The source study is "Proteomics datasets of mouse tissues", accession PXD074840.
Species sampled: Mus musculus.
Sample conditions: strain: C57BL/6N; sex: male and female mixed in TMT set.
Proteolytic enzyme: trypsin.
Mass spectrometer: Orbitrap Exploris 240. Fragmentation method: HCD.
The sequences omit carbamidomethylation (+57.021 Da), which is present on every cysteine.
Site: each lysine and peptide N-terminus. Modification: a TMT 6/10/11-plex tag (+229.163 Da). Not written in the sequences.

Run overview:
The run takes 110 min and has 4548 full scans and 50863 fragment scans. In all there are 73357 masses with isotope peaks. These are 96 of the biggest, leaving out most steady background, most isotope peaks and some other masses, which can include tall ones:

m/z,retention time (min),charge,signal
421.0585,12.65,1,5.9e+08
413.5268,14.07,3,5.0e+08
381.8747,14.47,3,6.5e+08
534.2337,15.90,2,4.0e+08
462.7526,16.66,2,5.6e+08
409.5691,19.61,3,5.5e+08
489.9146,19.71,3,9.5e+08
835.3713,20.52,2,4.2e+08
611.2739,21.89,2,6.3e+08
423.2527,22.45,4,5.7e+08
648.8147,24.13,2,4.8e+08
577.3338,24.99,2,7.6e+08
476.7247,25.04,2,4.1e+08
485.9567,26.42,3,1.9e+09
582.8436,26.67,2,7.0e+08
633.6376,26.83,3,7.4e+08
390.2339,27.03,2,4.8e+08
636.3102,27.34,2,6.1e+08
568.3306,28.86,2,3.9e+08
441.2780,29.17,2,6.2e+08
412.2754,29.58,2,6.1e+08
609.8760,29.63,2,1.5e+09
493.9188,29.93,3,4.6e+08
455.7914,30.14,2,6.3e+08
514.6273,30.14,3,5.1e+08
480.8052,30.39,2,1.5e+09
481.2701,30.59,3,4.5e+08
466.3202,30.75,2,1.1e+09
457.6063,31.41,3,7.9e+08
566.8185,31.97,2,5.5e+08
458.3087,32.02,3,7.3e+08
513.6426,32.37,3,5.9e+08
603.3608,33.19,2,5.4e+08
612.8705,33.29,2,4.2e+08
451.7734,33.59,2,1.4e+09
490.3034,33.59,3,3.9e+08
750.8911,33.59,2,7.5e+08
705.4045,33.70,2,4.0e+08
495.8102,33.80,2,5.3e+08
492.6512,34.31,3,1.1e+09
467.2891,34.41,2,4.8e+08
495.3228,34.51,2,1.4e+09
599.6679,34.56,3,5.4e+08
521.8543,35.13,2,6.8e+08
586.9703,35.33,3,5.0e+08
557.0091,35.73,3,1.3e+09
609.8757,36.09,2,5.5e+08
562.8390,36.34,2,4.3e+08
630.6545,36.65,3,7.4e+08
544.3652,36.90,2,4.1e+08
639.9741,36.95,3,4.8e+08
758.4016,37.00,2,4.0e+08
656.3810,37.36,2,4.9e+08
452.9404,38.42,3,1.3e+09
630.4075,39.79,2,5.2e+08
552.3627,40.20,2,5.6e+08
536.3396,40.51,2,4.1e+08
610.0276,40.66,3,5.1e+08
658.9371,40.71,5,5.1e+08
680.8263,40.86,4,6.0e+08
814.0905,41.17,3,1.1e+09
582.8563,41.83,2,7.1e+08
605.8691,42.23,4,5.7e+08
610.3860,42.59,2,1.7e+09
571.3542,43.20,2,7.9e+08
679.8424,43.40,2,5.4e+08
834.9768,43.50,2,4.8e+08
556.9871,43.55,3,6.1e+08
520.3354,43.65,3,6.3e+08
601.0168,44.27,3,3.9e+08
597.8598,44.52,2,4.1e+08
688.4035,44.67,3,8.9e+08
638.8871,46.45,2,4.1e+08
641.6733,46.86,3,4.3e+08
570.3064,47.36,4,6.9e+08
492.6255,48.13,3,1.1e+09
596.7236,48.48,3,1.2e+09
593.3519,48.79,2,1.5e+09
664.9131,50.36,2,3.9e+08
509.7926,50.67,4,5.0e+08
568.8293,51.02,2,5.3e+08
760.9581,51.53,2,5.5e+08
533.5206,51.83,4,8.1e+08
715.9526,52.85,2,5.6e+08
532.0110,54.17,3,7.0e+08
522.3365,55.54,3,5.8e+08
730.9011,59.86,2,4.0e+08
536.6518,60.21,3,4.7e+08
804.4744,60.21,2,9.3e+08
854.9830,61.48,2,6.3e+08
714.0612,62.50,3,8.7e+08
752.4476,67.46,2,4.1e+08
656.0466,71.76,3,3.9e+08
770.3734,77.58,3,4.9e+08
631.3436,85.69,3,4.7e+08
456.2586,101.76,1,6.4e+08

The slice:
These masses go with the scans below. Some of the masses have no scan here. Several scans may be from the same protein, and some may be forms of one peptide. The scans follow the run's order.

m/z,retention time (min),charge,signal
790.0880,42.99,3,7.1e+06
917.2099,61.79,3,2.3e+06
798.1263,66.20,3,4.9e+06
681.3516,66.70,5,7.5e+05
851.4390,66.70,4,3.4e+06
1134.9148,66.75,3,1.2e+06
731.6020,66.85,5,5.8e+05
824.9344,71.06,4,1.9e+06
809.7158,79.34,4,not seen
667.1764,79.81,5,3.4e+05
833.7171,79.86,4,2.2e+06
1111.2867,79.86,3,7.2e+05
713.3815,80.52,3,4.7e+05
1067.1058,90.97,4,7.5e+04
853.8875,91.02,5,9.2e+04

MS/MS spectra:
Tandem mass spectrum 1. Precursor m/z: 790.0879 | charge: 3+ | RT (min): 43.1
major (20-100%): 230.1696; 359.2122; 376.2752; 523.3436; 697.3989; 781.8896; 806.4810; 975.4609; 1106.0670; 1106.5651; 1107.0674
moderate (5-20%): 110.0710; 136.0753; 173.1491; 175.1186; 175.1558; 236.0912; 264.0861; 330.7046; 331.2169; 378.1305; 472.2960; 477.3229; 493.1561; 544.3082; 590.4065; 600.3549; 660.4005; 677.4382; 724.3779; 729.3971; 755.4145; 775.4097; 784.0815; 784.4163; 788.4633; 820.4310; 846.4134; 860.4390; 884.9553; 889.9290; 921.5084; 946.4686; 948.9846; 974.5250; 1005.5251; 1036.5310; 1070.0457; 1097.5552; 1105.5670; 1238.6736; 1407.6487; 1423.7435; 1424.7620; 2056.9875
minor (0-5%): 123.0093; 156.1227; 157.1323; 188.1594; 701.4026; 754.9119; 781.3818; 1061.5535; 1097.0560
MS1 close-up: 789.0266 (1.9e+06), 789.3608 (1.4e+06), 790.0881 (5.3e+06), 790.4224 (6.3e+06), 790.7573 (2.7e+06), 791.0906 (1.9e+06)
Ranked matches:
1. ELQEMDKDDESLTK (almost certain, 99%)
Source protein: Rho GDP-dissociation inhibitor 2 (Arhgdib, Q61599)
Assignments: 376.2752 (y(1)) | 477.3229 (y(2)) | 590.4065 (y(3)) | 677.4382 (y(4)) | 806.4810 (y(5)) | 921.5084 (y(6)) | 1036.5310 (y(7)) | 697.3989 (y(8)^2) | 754.9119 (y(9)^2) | 820.4310 (y(10)^2) | 884.9553 (y(11)^2) | 948.9846 (y(12)^2) | 1005.5251 (y(13)^2) | 359.2122 (b(1)) | 472.2960 (b(2)) | 600.3549 (b(3)) | 729.3971 (b(4)) | 860.4390 (b(5)) | 975.4609 (b(6)) | 724.3779 (b(8)^2) | 781.8896 (b(9)^2) | 846.4134 (b(10)^2) | 889.9290 (b(11)^2) | 946.4686 (b(12)^2) | 788.4633 (y(5)-H2O) | 331.2169 (a(1)) | 701.4026 (a(4)) | 784.0815 (p-H2O^3) | 784.4163 (p-NH3^3) | 230.1696 (whole tag) | 755.4145 (y(9)^2 M+1)

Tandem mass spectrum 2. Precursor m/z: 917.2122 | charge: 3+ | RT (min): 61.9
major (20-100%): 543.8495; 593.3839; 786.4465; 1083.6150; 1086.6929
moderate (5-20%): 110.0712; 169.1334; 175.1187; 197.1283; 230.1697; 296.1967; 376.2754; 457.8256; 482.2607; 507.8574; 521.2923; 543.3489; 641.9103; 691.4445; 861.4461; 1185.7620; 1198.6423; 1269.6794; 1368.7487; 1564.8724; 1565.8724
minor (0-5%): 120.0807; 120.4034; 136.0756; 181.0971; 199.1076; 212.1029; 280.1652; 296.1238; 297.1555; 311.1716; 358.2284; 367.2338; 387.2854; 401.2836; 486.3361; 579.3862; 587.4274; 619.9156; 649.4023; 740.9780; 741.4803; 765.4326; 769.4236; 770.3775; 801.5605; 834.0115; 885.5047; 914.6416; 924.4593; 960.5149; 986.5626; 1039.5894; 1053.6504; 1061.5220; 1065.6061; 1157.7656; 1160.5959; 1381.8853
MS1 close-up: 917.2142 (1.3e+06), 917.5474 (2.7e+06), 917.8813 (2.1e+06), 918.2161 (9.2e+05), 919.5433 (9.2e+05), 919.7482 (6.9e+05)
Ranked matches:
1. KTLLGDVPVVADPTVPNVTVTR (almost certain, 99%)
Source protein: Rho GDP-dissociation inhibitor 2 (Arhgdib, Q61599)
Assignments: 175.1187 (y(1)) | 786.4465 (y(7)) | 986.5626 (y(9)) | 1083.6150 (y(10)) | 1198.6423 (y(11)) | 1269.6794 (y(12)) | 1368.7487 (y(13)) | 1564.8724 (y(15)) | 587.4274 (b(1)) | 801.5605 (b(3)) | 401.2836 (b(3)^2) | 914.6416 (b(4)) | 457.8256 (b(4)^2) | 486.3361 (b(5)^2) | 1086.6929 (b(6)) | 543.8495 (b(6)^2) | 1185.7620 (b(7)) | 593.3839 (b(7)^2) | 641.9103 (b(8)^2) | 1381.8853 (b(9)) | 691.4445 (b(9)^2) | 740.9780 (b(10)^2) | 834.0115 (b(12)^2) | 769.4236 (y(7)-NH3) | 1065.6061 (y(10)-H2O) | 1157.7656 (a(7)) | 169.1334 (internal VP-CO) | 181.0971 (internal PT-H2O) | 197.1283 (internal VP) | 199.1076 (internal PT) | 212.1029 (internal PN) | 296.1967 (internal VPV) | 311.1716 (internal VPN) | 367.2338 (internal PVVA) | 482.2607 (internal PVVAD) | 230.1697 (whole tag) | 741.4803 (b(10)^2 M+1) | 1565.8724 (y(15) M+1)
Apparently also in the isolation window: QYPWGVAEVENGEHCDFTILR/3 at m/z 917.11, with 521.2923 (b(2)) | 649.4023 (y(5)) | 861.4461 (b(5)) | 924.4593 (y(7)) | 960.5149 (b(6)) | 1061.5220 (y(8)) | 1160.5959 (b(8))

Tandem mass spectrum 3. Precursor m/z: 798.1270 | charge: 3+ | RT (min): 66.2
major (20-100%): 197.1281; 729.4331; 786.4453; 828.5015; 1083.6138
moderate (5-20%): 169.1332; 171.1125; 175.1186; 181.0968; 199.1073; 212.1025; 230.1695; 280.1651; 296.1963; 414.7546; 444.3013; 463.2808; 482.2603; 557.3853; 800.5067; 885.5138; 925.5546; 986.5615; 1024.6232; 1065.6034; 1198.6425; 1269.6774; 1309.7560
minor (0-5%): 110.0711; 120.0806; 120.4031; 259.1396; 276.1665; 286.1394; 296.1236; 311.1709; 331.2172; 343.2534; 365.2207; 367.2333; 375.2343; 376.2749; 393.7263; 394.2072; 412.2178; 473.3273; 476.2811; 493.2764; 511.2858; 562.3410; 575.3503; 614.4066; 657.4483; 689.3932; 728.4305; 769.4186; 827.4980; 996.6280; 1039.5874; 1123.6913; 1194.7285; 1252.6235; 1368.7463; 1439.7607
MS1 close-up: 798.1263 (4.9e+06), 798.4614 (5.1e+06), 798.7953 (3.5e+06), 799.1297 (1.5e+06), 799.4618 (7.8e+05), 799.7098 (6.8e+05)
Relative to scan 2, this peptide measures about 357.26 Da lighter. Recurring here: that scan's y(1), y(7), y(9), y(10), y(11), y(12) and y(13). Shifted by that mass: scan 2's b(3) to 444.3013 (b(2) here), b(4) to 557.3853 (b(3) here), b(6) to 729.4331 (b(5) here), b(7) to 828.5015 (b(6) here), b(9) to 1024.6232 (b(8) here).
Ranked matches:
1. TLLGDVPVVADPTVPNVTVTR (almost certain, 99%)
Source protein: Rho GDP-dissociation inhibitor 2 (Arhgdib, Q61599)
Assignments: 175.1186 (y(1)) | 276.1665 (y(2)) | 375.2343 (y(3)) | 476.2811 (y(4)) | 575.3503 (y(5)) | 689.3932 (y(6)) | 786.4453 (y(7)) | 393.7263 (y(7)^2) | 885.5138 (y(8)) | 986.5615 (y(9)) | 1083.6138 (y(10)) | 1198.6425 (y(11)) | 1269.6774 (y(12)) | 1368.7463 (y(13)) | 331.2172 (b(1)) | 444.3013 (b(2)) | 557.3853 (b(3)) | 614.4066 (b(4)) | 729.4331 (b(5)) | 828.5015 (b(6)) | 925.5546 (b(7)) | 1024.6232 (b(8)) | 1123.6913 (b(9)) | 1194.7285 (b(10)) | 1309.7560 (b(11)) | 259.1396 (y(2)-NH3) | 769.4186 (y(7)-NH3) | 1065.6034 (y(10)-H2O) | 800.5067 (a(6)) | 996.6280 (a(8)) | 169.1332 (internal VP-CO) | 171.1125 (internal LG) | 181.0968 (internal PT-H2O) | 197.1281 (internal VP) | 199.1073 (internal PT) | 212.1025 (internal PN) | 286.1394 (internal LGD) | 296.1963 (internal VPV) | 311.1709 (internal VPN) | 367.2333 (internal PVVA) | 412.2178 (internal TVPN) | 482.2603 (internal PVVAD) | 511.2858 (internal PNVTV) | 230.1695 (whole tag)

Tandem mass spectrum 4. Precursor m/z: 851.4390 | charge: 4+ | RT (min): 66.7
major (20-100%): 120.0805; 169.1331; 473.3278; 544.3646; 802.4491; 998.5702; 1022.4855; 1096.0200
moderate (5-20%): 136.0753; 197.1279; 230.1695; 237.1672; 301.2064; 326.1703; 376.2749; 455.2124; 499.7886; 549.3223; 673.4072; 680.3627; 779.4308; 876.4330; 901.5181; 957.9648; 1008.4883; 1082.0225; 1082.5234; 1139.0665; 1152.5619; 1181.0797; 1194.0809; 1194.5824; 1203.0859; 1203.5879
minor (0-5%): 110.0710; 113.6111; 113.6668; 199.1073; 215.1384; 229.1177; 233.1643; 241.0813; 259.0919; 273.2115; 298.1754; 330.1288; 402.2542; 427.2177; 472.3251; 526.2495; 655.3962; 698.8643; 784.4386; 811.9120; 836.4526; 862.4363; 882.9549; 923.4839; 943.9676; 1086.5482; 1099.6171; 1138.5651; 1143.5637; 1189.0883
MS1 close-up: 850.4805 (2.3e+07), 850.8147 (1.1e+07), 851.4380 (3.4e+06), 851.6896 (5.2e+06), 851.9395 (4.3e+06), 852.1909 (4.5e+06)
Ranked matches:
1. ATFMVGSYGPRPEEYEFLTPVEEAPK (almost certain, 99%)
Source protein: Rho GDP-dissociation inhibitor 2 (Arhgdib, Q61599)
Assignments: 376.2749 (y(1)) | 473.3278 (y(2)) | 237.1672 (y(2)^2) | 544.3646 (y(3)) | 673.4072 (y(4)) | 802.4491 (y(5)) | 901.5181 (y(6)) | 998.5702 (y(7)) | 499.7886 (y(7)^2) | 1099.6171 (y(8)) | 301.2064 (b(1)) | 402.2542 (b(2)) | 549.3223 (b(3)) | 680.3627 (b(4)) | 779.4308 (b(5)) | 836.4526 (b(6)) | 923.4839 (b(7)) | 1086.5482 (b(8)) | 1143.5637 (b(9)) | 698.8643 (b(11)^2) | 811.9120 (b(13)^2) | 876.4330 (b(14)^2) | 957.9648 (b(15)^2) | 1022.4855 (b(16)^2) | 1096.0200 (b(17)^2) | 1152.5619 (b(18)^2) | 1203.0859 (b(19)^2) | 655.3962 (y(4)-H2O) | 784.4386 (y(5)-H2O) | 1194.0809 (b(19)-H2O^2) | 1194.5824 (b(19)-NH3^2) | 273.2115 (a(1)) | 169.1331 (internal PV-CO) | 197.1279 (internal PV) | 199.1073 (internal TP) | 215.1384 (internal LT) | 229.1177 (internal VE) | 241.0813 (internal EE-H2O) | 259.0919 (internal EE) | 298.1754 (internal TPV) | 326.1703 (internal PVE) | 330.1288 (internal EEA) | 427.2177 (internal TPVE) | 455.2124 (internal PVEE) | 526.2495 (internal PVEEA) | 120.0805 (Imm-F) | 136.0753 (Imm-Y) | 230.1695 (whole tag) | 1203.5879 (b(19)^2 M+1)

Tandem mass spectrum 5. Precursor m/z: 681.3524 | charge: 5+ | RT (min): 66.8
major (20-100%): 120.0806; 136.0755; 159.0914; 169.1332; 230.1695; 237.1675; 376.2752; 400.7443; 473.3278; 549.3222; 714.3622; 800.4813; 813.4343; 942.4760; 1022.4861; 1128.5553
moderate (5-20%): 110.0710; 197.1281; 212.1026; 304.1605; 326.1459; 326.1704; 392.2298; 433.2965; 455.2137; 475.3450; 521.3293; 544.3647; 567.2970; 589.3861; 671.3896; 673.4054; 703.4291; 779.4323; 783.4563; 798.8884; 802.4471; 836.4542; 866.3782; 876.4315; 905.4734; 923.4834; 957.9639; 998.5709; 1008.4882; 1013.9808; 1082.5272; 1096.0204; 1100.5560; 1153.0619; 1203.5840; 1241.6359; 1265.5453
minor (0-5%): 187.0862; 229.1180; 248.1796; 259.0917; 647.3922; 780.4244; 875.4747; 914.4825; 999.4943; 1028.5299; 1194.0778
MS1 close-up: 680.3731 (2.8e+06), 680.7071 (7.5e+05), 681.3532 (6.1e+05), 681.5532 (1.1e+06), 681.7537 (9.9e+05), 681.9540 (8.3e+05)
The same neutral mass as scan 4, at another charge and at about the same time. The peaks in common include scan 4's b(17)^2, y(1), y(2), y(2)^2, y(3), y(4), y(5) and y(7).
Ranked matches:
1. ATFMVGSYGPRPEEYEFLTPVEEAPK (almost certain, 99%)
Source protein: Rho GDP-dissociation inhibitor 2 (Arhgdib, Q61599)
Assignments: 376.2752 (y(1)) | 473.3278 (y(2)) | 237.1675 (y(2)^2) | 544.3647 (y(3)) | 673.4054 (y(4)) | 802.4471 (y(5)) | 998.5709 (y(7)) | 549.3222 (b(3)) | 779.4323 (b(5)) | 836.4542 (b(6)) | 923.4834 (b(7)) | 876.4315 (b(14)^2) | 957.9639 (b(15)^2) | 1022.4861 (b(16)^2) | 1096.0204 (b(17)^2) | 671.3896 (y(10)-H2O^2) | 905.4734 (b(7)-H2O) | 1013.9808 (b(16)-NH3^2) | 1194.0778 (b(19)-H2O^2) | 521.3293 (a(3)) | 169.1332 (internal PV-CO) | 197.1281 (internal PV) | 229.1180 (internal VE) | 259.0917 (internal EE) | 326.1704 (internal PVE) | 455.2137 (internal PVEE) | 120.0806 (Imm-F) | 136.0755 (Imm-Y) | 230.1695 (whole tag)

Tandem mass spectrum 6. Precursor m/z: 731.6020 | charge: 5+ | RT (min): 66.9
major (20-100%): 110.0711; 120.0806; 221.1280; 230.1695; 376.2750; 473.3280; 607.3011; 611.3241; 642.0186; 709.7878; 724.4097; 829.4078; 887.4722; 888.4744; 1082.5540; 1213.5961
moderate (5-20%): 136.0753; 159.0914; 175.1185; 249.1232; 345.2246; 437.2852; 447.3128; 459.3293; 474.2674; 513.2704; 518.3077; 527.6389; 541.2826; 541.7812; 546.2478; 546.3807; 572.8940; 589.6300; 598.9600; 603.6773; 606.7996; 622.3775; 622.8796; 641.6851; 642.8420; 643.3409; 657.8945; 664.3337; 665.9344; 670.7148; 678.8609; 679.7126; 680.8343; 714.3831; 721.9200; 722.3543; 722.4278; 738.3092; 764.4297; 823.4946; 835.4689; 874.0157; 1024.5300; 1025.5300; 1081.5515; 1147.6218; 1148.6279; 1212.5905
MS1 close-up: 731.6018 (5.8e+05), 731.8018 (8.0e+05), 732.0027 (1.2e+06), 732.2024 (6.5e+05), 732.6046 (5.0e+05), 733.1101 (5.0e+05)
Ranked matches:
1. SFFTDDDKQDHLTWEWNLAIKK (highly likely, 90%)
Source protein: Rho GDP-dissociation inhibitor 2 (Arhgdib, Q61599)
Assignments: 376.2750 (y(1)) | 459.3293 (y(4)^2) | 572.8940 (y(6)^2) | 665.9344 (y(7)^2) | 823.4946 (y(9)^2) | 874.0157 (y(10)^2) | 829.4078 (b(10)^2) | 598.9600 (b(11)^3) | 110.0711 (Imm-H) | 120.0806 (Imm-F) | 159.0914 (Imm-W) | 230.1695 (whole tag)

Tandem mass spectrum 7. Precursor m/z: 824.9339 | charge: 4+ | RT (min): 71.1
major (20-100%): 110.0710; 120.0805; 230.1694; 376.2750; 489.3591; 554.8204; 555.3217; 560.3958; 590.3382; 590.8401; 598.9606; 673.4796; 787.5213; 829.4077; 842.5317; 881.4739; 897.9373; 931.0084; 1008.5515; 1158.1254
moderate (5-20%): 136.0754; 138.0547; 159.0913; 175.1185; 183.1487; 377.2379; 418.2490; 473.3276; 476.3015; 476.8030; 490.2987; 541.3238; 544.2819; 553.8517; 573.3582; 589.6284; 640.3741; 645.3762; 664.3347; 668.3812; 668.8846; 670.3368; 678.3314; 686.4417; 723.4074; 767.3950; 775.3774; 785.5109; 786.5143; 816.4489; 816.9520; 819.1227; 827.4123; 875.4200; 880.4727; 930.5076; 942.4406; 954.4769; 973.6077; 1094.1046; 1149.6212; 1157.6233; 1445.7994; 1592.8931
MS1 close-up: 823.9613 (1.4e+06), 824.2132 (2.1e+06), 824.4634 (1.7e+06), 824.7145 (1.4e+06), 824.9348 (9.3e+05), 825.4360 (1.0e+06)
Compared with scan 6, this peptide measures about 357.27 Da lighter. The peaks in common include scan 6's b(10)^2, b(11)^3 and y(1).
Ranked matches:
1. SFFTDDDKQDHLTWEWNLAIK (almost certain, 98%)
Source protein: Rho GDP-dissociation inhibitor 2 (Arhgdib, Q61599)
Assignments: 376.2750 (y(1)) | 489.3591 (y(2)) | 560.3958 (y(3)) | 673.4796 (y(4)) | 787.5213 (y(5)) | 973.6077 (y(6)) | 827.4123 (b(5)) | 942.4406 (b(6)) | 829.4077 (b(10)^2) | 897.9373 (b(11)^2) | 598.9606 (b(11)^3) | 954.4769 (b(12)^2) | 670.3368 (b(13)^3) | 775.3774 (b(15)^3) | 875.4200 (b(17)^3) | 110.0710 (Imm-H) | 120.0805 (Imm-F) | 159.0913 (Imm-W) | 230.1694 (whole tag)

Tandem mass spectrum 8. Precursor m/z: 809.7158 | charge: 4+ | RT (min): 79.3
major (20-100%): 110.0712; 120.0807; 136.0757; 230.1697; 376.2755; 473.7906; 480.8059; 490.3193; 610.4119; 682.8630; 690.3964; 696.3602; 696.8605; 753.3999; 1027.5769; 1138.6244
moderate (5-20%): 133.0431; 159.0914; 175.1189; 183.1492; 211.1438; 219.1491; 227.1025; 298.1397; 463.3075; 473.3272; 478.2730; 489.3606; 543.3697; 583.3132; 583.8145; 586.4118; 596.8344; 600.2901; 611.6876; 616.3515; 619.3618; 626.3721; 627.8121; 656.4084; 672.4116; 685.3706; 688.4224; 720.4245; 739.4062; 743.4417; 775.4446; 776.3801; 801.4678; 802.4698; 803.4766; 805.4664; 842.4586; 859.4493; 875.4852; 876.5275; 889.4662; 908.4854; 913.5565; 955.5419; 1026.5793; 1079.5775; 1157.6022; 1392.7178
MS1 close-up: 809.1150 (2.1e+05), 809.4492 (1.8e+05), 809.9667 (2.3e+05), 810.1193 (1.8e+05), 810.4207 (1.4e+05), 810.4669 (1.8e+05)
Ranked matches:
1. TVLELQYVLDKLGDDDVRTDLK (highly likely, 90%)
Source protein: Caprin-1 (Caprin1, Q60865)
Assignments: 376.2755 (y(1)) | 489.3606 (y(2)) | 480.8059 (y(6)^2) | 611.6876 (y(12)^3) | 543.3697 (b(3)) | 672.4116 (b(4)) | 913.5565 (b(6)) | 1138.6244 (b(16)^2) | 805.4664 (p-NH3^4) | 136.0757 (Imm-Y) | 230.1697 (whole tag)

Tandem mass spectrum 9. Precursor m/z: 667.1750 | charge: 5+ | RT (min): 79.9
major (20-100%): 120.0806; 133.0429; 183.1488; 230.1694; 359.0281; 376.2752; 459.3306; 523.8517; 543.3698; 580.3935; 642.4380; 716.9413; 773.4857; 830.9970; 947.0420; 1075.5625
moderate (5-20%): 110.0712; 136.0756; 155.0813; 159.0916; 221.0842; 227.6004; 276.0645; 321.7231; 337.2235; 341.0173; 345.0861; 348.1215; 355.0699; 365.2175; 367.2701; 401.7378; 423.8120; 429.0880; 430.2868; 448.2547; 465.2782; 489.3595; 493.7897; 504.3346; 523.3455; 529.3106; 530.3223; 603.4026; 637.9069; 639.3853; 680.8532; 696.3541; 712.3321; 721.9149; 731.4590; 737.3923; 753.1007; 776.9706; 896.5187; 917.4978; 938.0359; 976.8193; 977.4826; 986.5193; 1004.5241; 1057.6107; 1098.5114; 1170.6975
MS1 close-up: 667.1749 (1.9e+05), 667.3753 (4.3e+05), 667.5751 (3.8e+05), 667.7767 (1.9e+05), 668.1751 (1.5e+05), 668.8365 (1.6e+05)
Ranked matches:
1. LSLVCDSAPGPITMDLTGDLEALKK (almost certain, 99%)
Source protein: Rho GDP-dissociation inhibitor 2 (Arhgdib, Q61599)
Assignments: 376.2752 (y(1)) | 367.2701 (y(2)^2) | 423.8120 (y(3)^2) | 459.3306 (y(4)^2) | 523.8517 (y(5)^2) | 580.3935 (y(6)^2) | 637.9069 (y(7)^2) | 716.9413 (y(9)^2) | 773.4857 (y(10)^2) | 830.9970 (y(11)^2) | 896.5187 (y(12)^2) | 947.0420 (y(13)^2) | 753.1007 (y(17)^3) | 430.2868 (b(2)) | 543.3698 (b(3)) | 642.4380 (b(4)) | 917.4978 (b(6)) | 1004.5241 (b(7)) | 1075.5625 (b(8)) | 938.0359 (y(13)-H2O^2) | 986.5193 (b(7)-H2O) | 155.0813 (internal PG) | 276.0645 (internal CD) | 348.1215 (internal TMD) | 365.2175 (internal PGPI) | 133.0429 (Imm-C(cam)) | 230.1694 (whole tag)

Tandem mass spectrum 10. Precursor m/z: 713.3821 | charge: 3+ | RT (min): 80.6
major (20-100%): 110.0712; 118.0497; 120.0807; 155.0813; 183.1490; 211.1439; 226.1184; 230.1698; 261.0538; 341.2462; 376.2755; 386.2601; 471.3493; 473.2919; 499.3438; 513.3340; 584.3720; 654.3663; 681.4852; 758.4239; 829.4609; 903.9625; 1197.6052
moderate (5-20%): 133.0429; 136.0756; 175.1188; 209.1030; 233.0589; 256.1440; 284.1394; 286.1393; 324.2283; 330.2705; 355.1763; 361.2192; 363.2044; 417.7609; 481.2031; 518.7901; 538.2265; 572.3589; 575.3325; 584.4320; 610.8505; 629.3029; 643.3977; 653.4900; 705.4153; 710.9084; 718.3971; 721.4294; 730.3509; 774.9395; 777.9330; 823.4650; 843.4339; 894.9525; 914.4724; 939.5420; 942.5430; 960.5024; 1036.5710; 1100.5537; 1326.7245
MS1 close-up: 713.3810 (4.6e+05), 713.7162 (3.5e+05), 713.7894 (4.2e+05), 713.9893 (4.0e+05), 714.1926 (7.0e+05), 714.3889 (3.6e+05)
Ranked matches: unknown

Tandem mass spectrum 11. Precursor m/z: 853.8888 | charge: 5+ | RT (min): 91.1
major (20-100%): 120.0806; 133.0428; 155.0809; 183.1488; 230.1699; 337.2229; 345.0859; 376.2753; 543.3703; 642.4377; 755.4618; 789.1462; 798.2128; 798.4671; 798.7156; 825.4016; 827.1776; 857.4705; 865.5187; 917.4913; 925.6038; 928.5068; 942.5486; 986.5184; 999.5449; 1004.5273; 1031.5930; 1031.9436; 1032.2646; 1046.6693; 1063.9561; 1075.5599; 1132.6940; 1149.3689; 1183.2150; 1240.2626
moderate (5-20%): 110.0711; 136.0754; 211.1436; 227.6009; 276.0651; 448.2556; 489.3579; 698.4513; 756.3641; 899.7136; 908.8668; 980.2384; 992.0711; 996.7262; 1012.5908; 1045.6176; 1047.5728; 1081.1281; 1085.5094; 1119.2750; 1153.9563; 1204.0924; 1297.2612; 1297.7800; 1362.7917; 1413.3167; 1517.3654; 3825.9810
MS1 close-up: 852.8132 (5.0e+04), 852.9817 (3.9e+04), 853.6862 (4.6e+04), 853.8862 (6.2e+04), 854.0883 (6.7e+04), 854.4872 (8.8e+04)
Ranked matches:
1. LSLVCDSAPGPITMDLTGDLEALKKDTFVLK as its M+1 isotope (almost certain, 99%)
Source protein: Rho GDP-dissociation inhibitor 2 (Arhgdib, Q61599)
Assignments: 376.2753 (y(1)) | 489.3579 (y(2)) | 925.6038 (y(10)^2) | 1046.6693 (y(12)^2) | 1132.6940 (y(14)^2) | 755.4618 (y(14)^3) | 1183.2150 (y(15)^2) | 789.1462 (y(15)^3) | 1297.2612 (y(17)^2) | 1362.7917 (y(18)^2) | 908.8668 (y(18)^3) | 1413.3167 (y(19)^2) | 942.5486 (y(19)^3) | 980.2384 (y(20)^3) | 1012.5908 (y(21)^3) | 1031.5930 (y(22)^3) | 1063.9561 (y(23)^3) | 543.3703 (b(3)) | 642.4377 (b(4)) | 917.4913 (b(6)) | 1004.5273 (b(7)) | 1075.5599 (b(8)) | 986.5184 (b(7)-H2O) | 1047.5728 (a(8)) | 155.0809 (internal PG) | 183.1488 (internal PI-CO) | 211.1436 (internal PI) | 276.0651 (internal CD) | 120.0806 (Imm-F) | 133.0428 (Imm-C(cam)) | 230.1699 (whole tag)

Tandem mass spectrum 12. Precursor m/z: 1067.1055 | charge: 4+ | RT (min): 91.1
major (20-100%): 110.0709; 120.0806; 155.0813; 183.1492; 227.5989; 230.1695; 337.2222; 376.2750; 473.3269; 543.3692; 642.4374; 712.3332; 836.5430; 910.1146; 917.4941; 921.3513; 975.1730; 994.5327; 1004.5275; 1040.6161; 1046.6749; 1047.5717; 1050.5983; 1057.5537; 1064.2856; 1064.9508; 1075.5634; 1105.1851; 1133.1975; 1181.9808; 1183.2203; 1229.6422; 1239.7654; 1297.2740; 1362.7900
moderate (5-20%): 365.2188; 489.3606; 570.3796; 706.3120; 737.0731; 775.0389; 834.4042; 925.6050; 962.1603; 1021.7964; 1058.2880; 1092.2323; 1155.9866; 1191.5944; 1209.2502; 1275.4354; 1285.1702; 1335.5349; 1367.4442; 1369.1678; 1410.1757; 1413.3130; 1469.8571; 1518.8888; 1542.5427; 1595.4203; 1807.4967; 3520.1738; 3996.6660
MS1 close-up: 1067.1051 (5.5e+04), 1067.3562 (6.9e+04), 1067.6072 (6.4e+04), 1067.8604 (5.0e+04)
Ranked matches:
1. LSLVCDSAPGPITMDLTGDLEALKKDTFVLK as its M+1 isotope (almost certain, 99%)
Source protein: Rho GDP-dissociation inhibitor 2 (Arhgdib, Q61599)
Assignments: 376.2750 (y(1)) | 489.3606 (y(2)) | 836.5430 (y(5)) | 925.6050 (y(10)^2) | 1046.6749 (y(12)^2) | 1183.2203 (y(15)^2) | 1239.7654 (y(16)^2) | 1297.2740 (y(17)^2) | 1362.7900 (y(18)^2) | 1413.3130 (y(19)^2) | 1469.8571 (y(20)^2) | 1595.4203 (y(23)^2) | 543.3692 (b(3)) | 642.4374 (b(4)) | 917.4941 (b(6)) | 1004.5275 (b(7)) | 1075.5634 (b(8)) | 1229.6422 (b(10)) | 1057.5537 (b(8)-H2O) | 1047.5717 (a(8)) | 155.0813 (internal PG) | 365.2188 (internal PGPI) | 120.0806 (Imm-F) | 230.1695 (whole tag)

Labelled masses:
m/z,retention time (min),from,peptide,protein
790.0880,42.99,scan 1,ELQEMDKDDESLTK,Arhgdib
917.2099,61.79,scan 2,KTLLGDVPVVADPTVPNVTVTR,Arhgdib
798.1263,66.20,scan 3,TLLGDVPVVADPTVPNVTVTR,Arhgdib
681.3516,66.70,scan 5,ATFMVGSYGPRPEEYEFLTPVEEAPK,Arhgdib
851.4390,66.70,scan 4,ATFMVGSYGPRPEEYEFLTPVEEAPK,Arhgdib
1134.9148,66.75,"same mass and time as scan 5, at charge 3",ATFMVGSYGPRPEEYEFLTPVEEAPK,Arhgdib
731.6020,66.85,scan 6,SFFTDDDKQDHLTWEWNLAIKK,Arhgdib
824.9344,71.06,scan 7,SFFTDDDKQDHLTWEWNLAIK,Arhgdib
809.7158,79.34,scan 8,TVLELQYVLDKLGDDDVRTDLK,Caprin1
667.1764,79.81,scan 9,LSLVCDSAPGPITMDLTGDLEALKK,Arhgdib
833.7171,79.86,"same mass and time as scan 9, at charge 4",LSLVCDSAPGPITMDLTGDLEALKK,Arhgdib
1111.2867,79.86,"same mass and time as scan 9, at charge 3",LSLVCDSAPGPITMDLTGDLEALKK,Arhgdib
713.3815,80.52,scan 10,unlabelled,-
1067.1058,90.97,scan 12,LSLVCDSAPGPITMDLTGDLEALKKDTFVLK as its M+1 isotope,Arhgdib
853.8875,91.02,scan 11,LSLVCDSAPGPITMDLTGDLEALKKDTFVLK as its M+1 isotope,Arhgdib

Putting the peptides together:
- Scans 1, 2, 3, 4, 5, 6, 7, 9, 11 and 12: 8 peptides of Rho GDP-dissociation inhibitor 2 (Arhgdib, Q61599). These scans cover residues 33-46, 49-101, 138-163 and 175-196 of its 200 residues.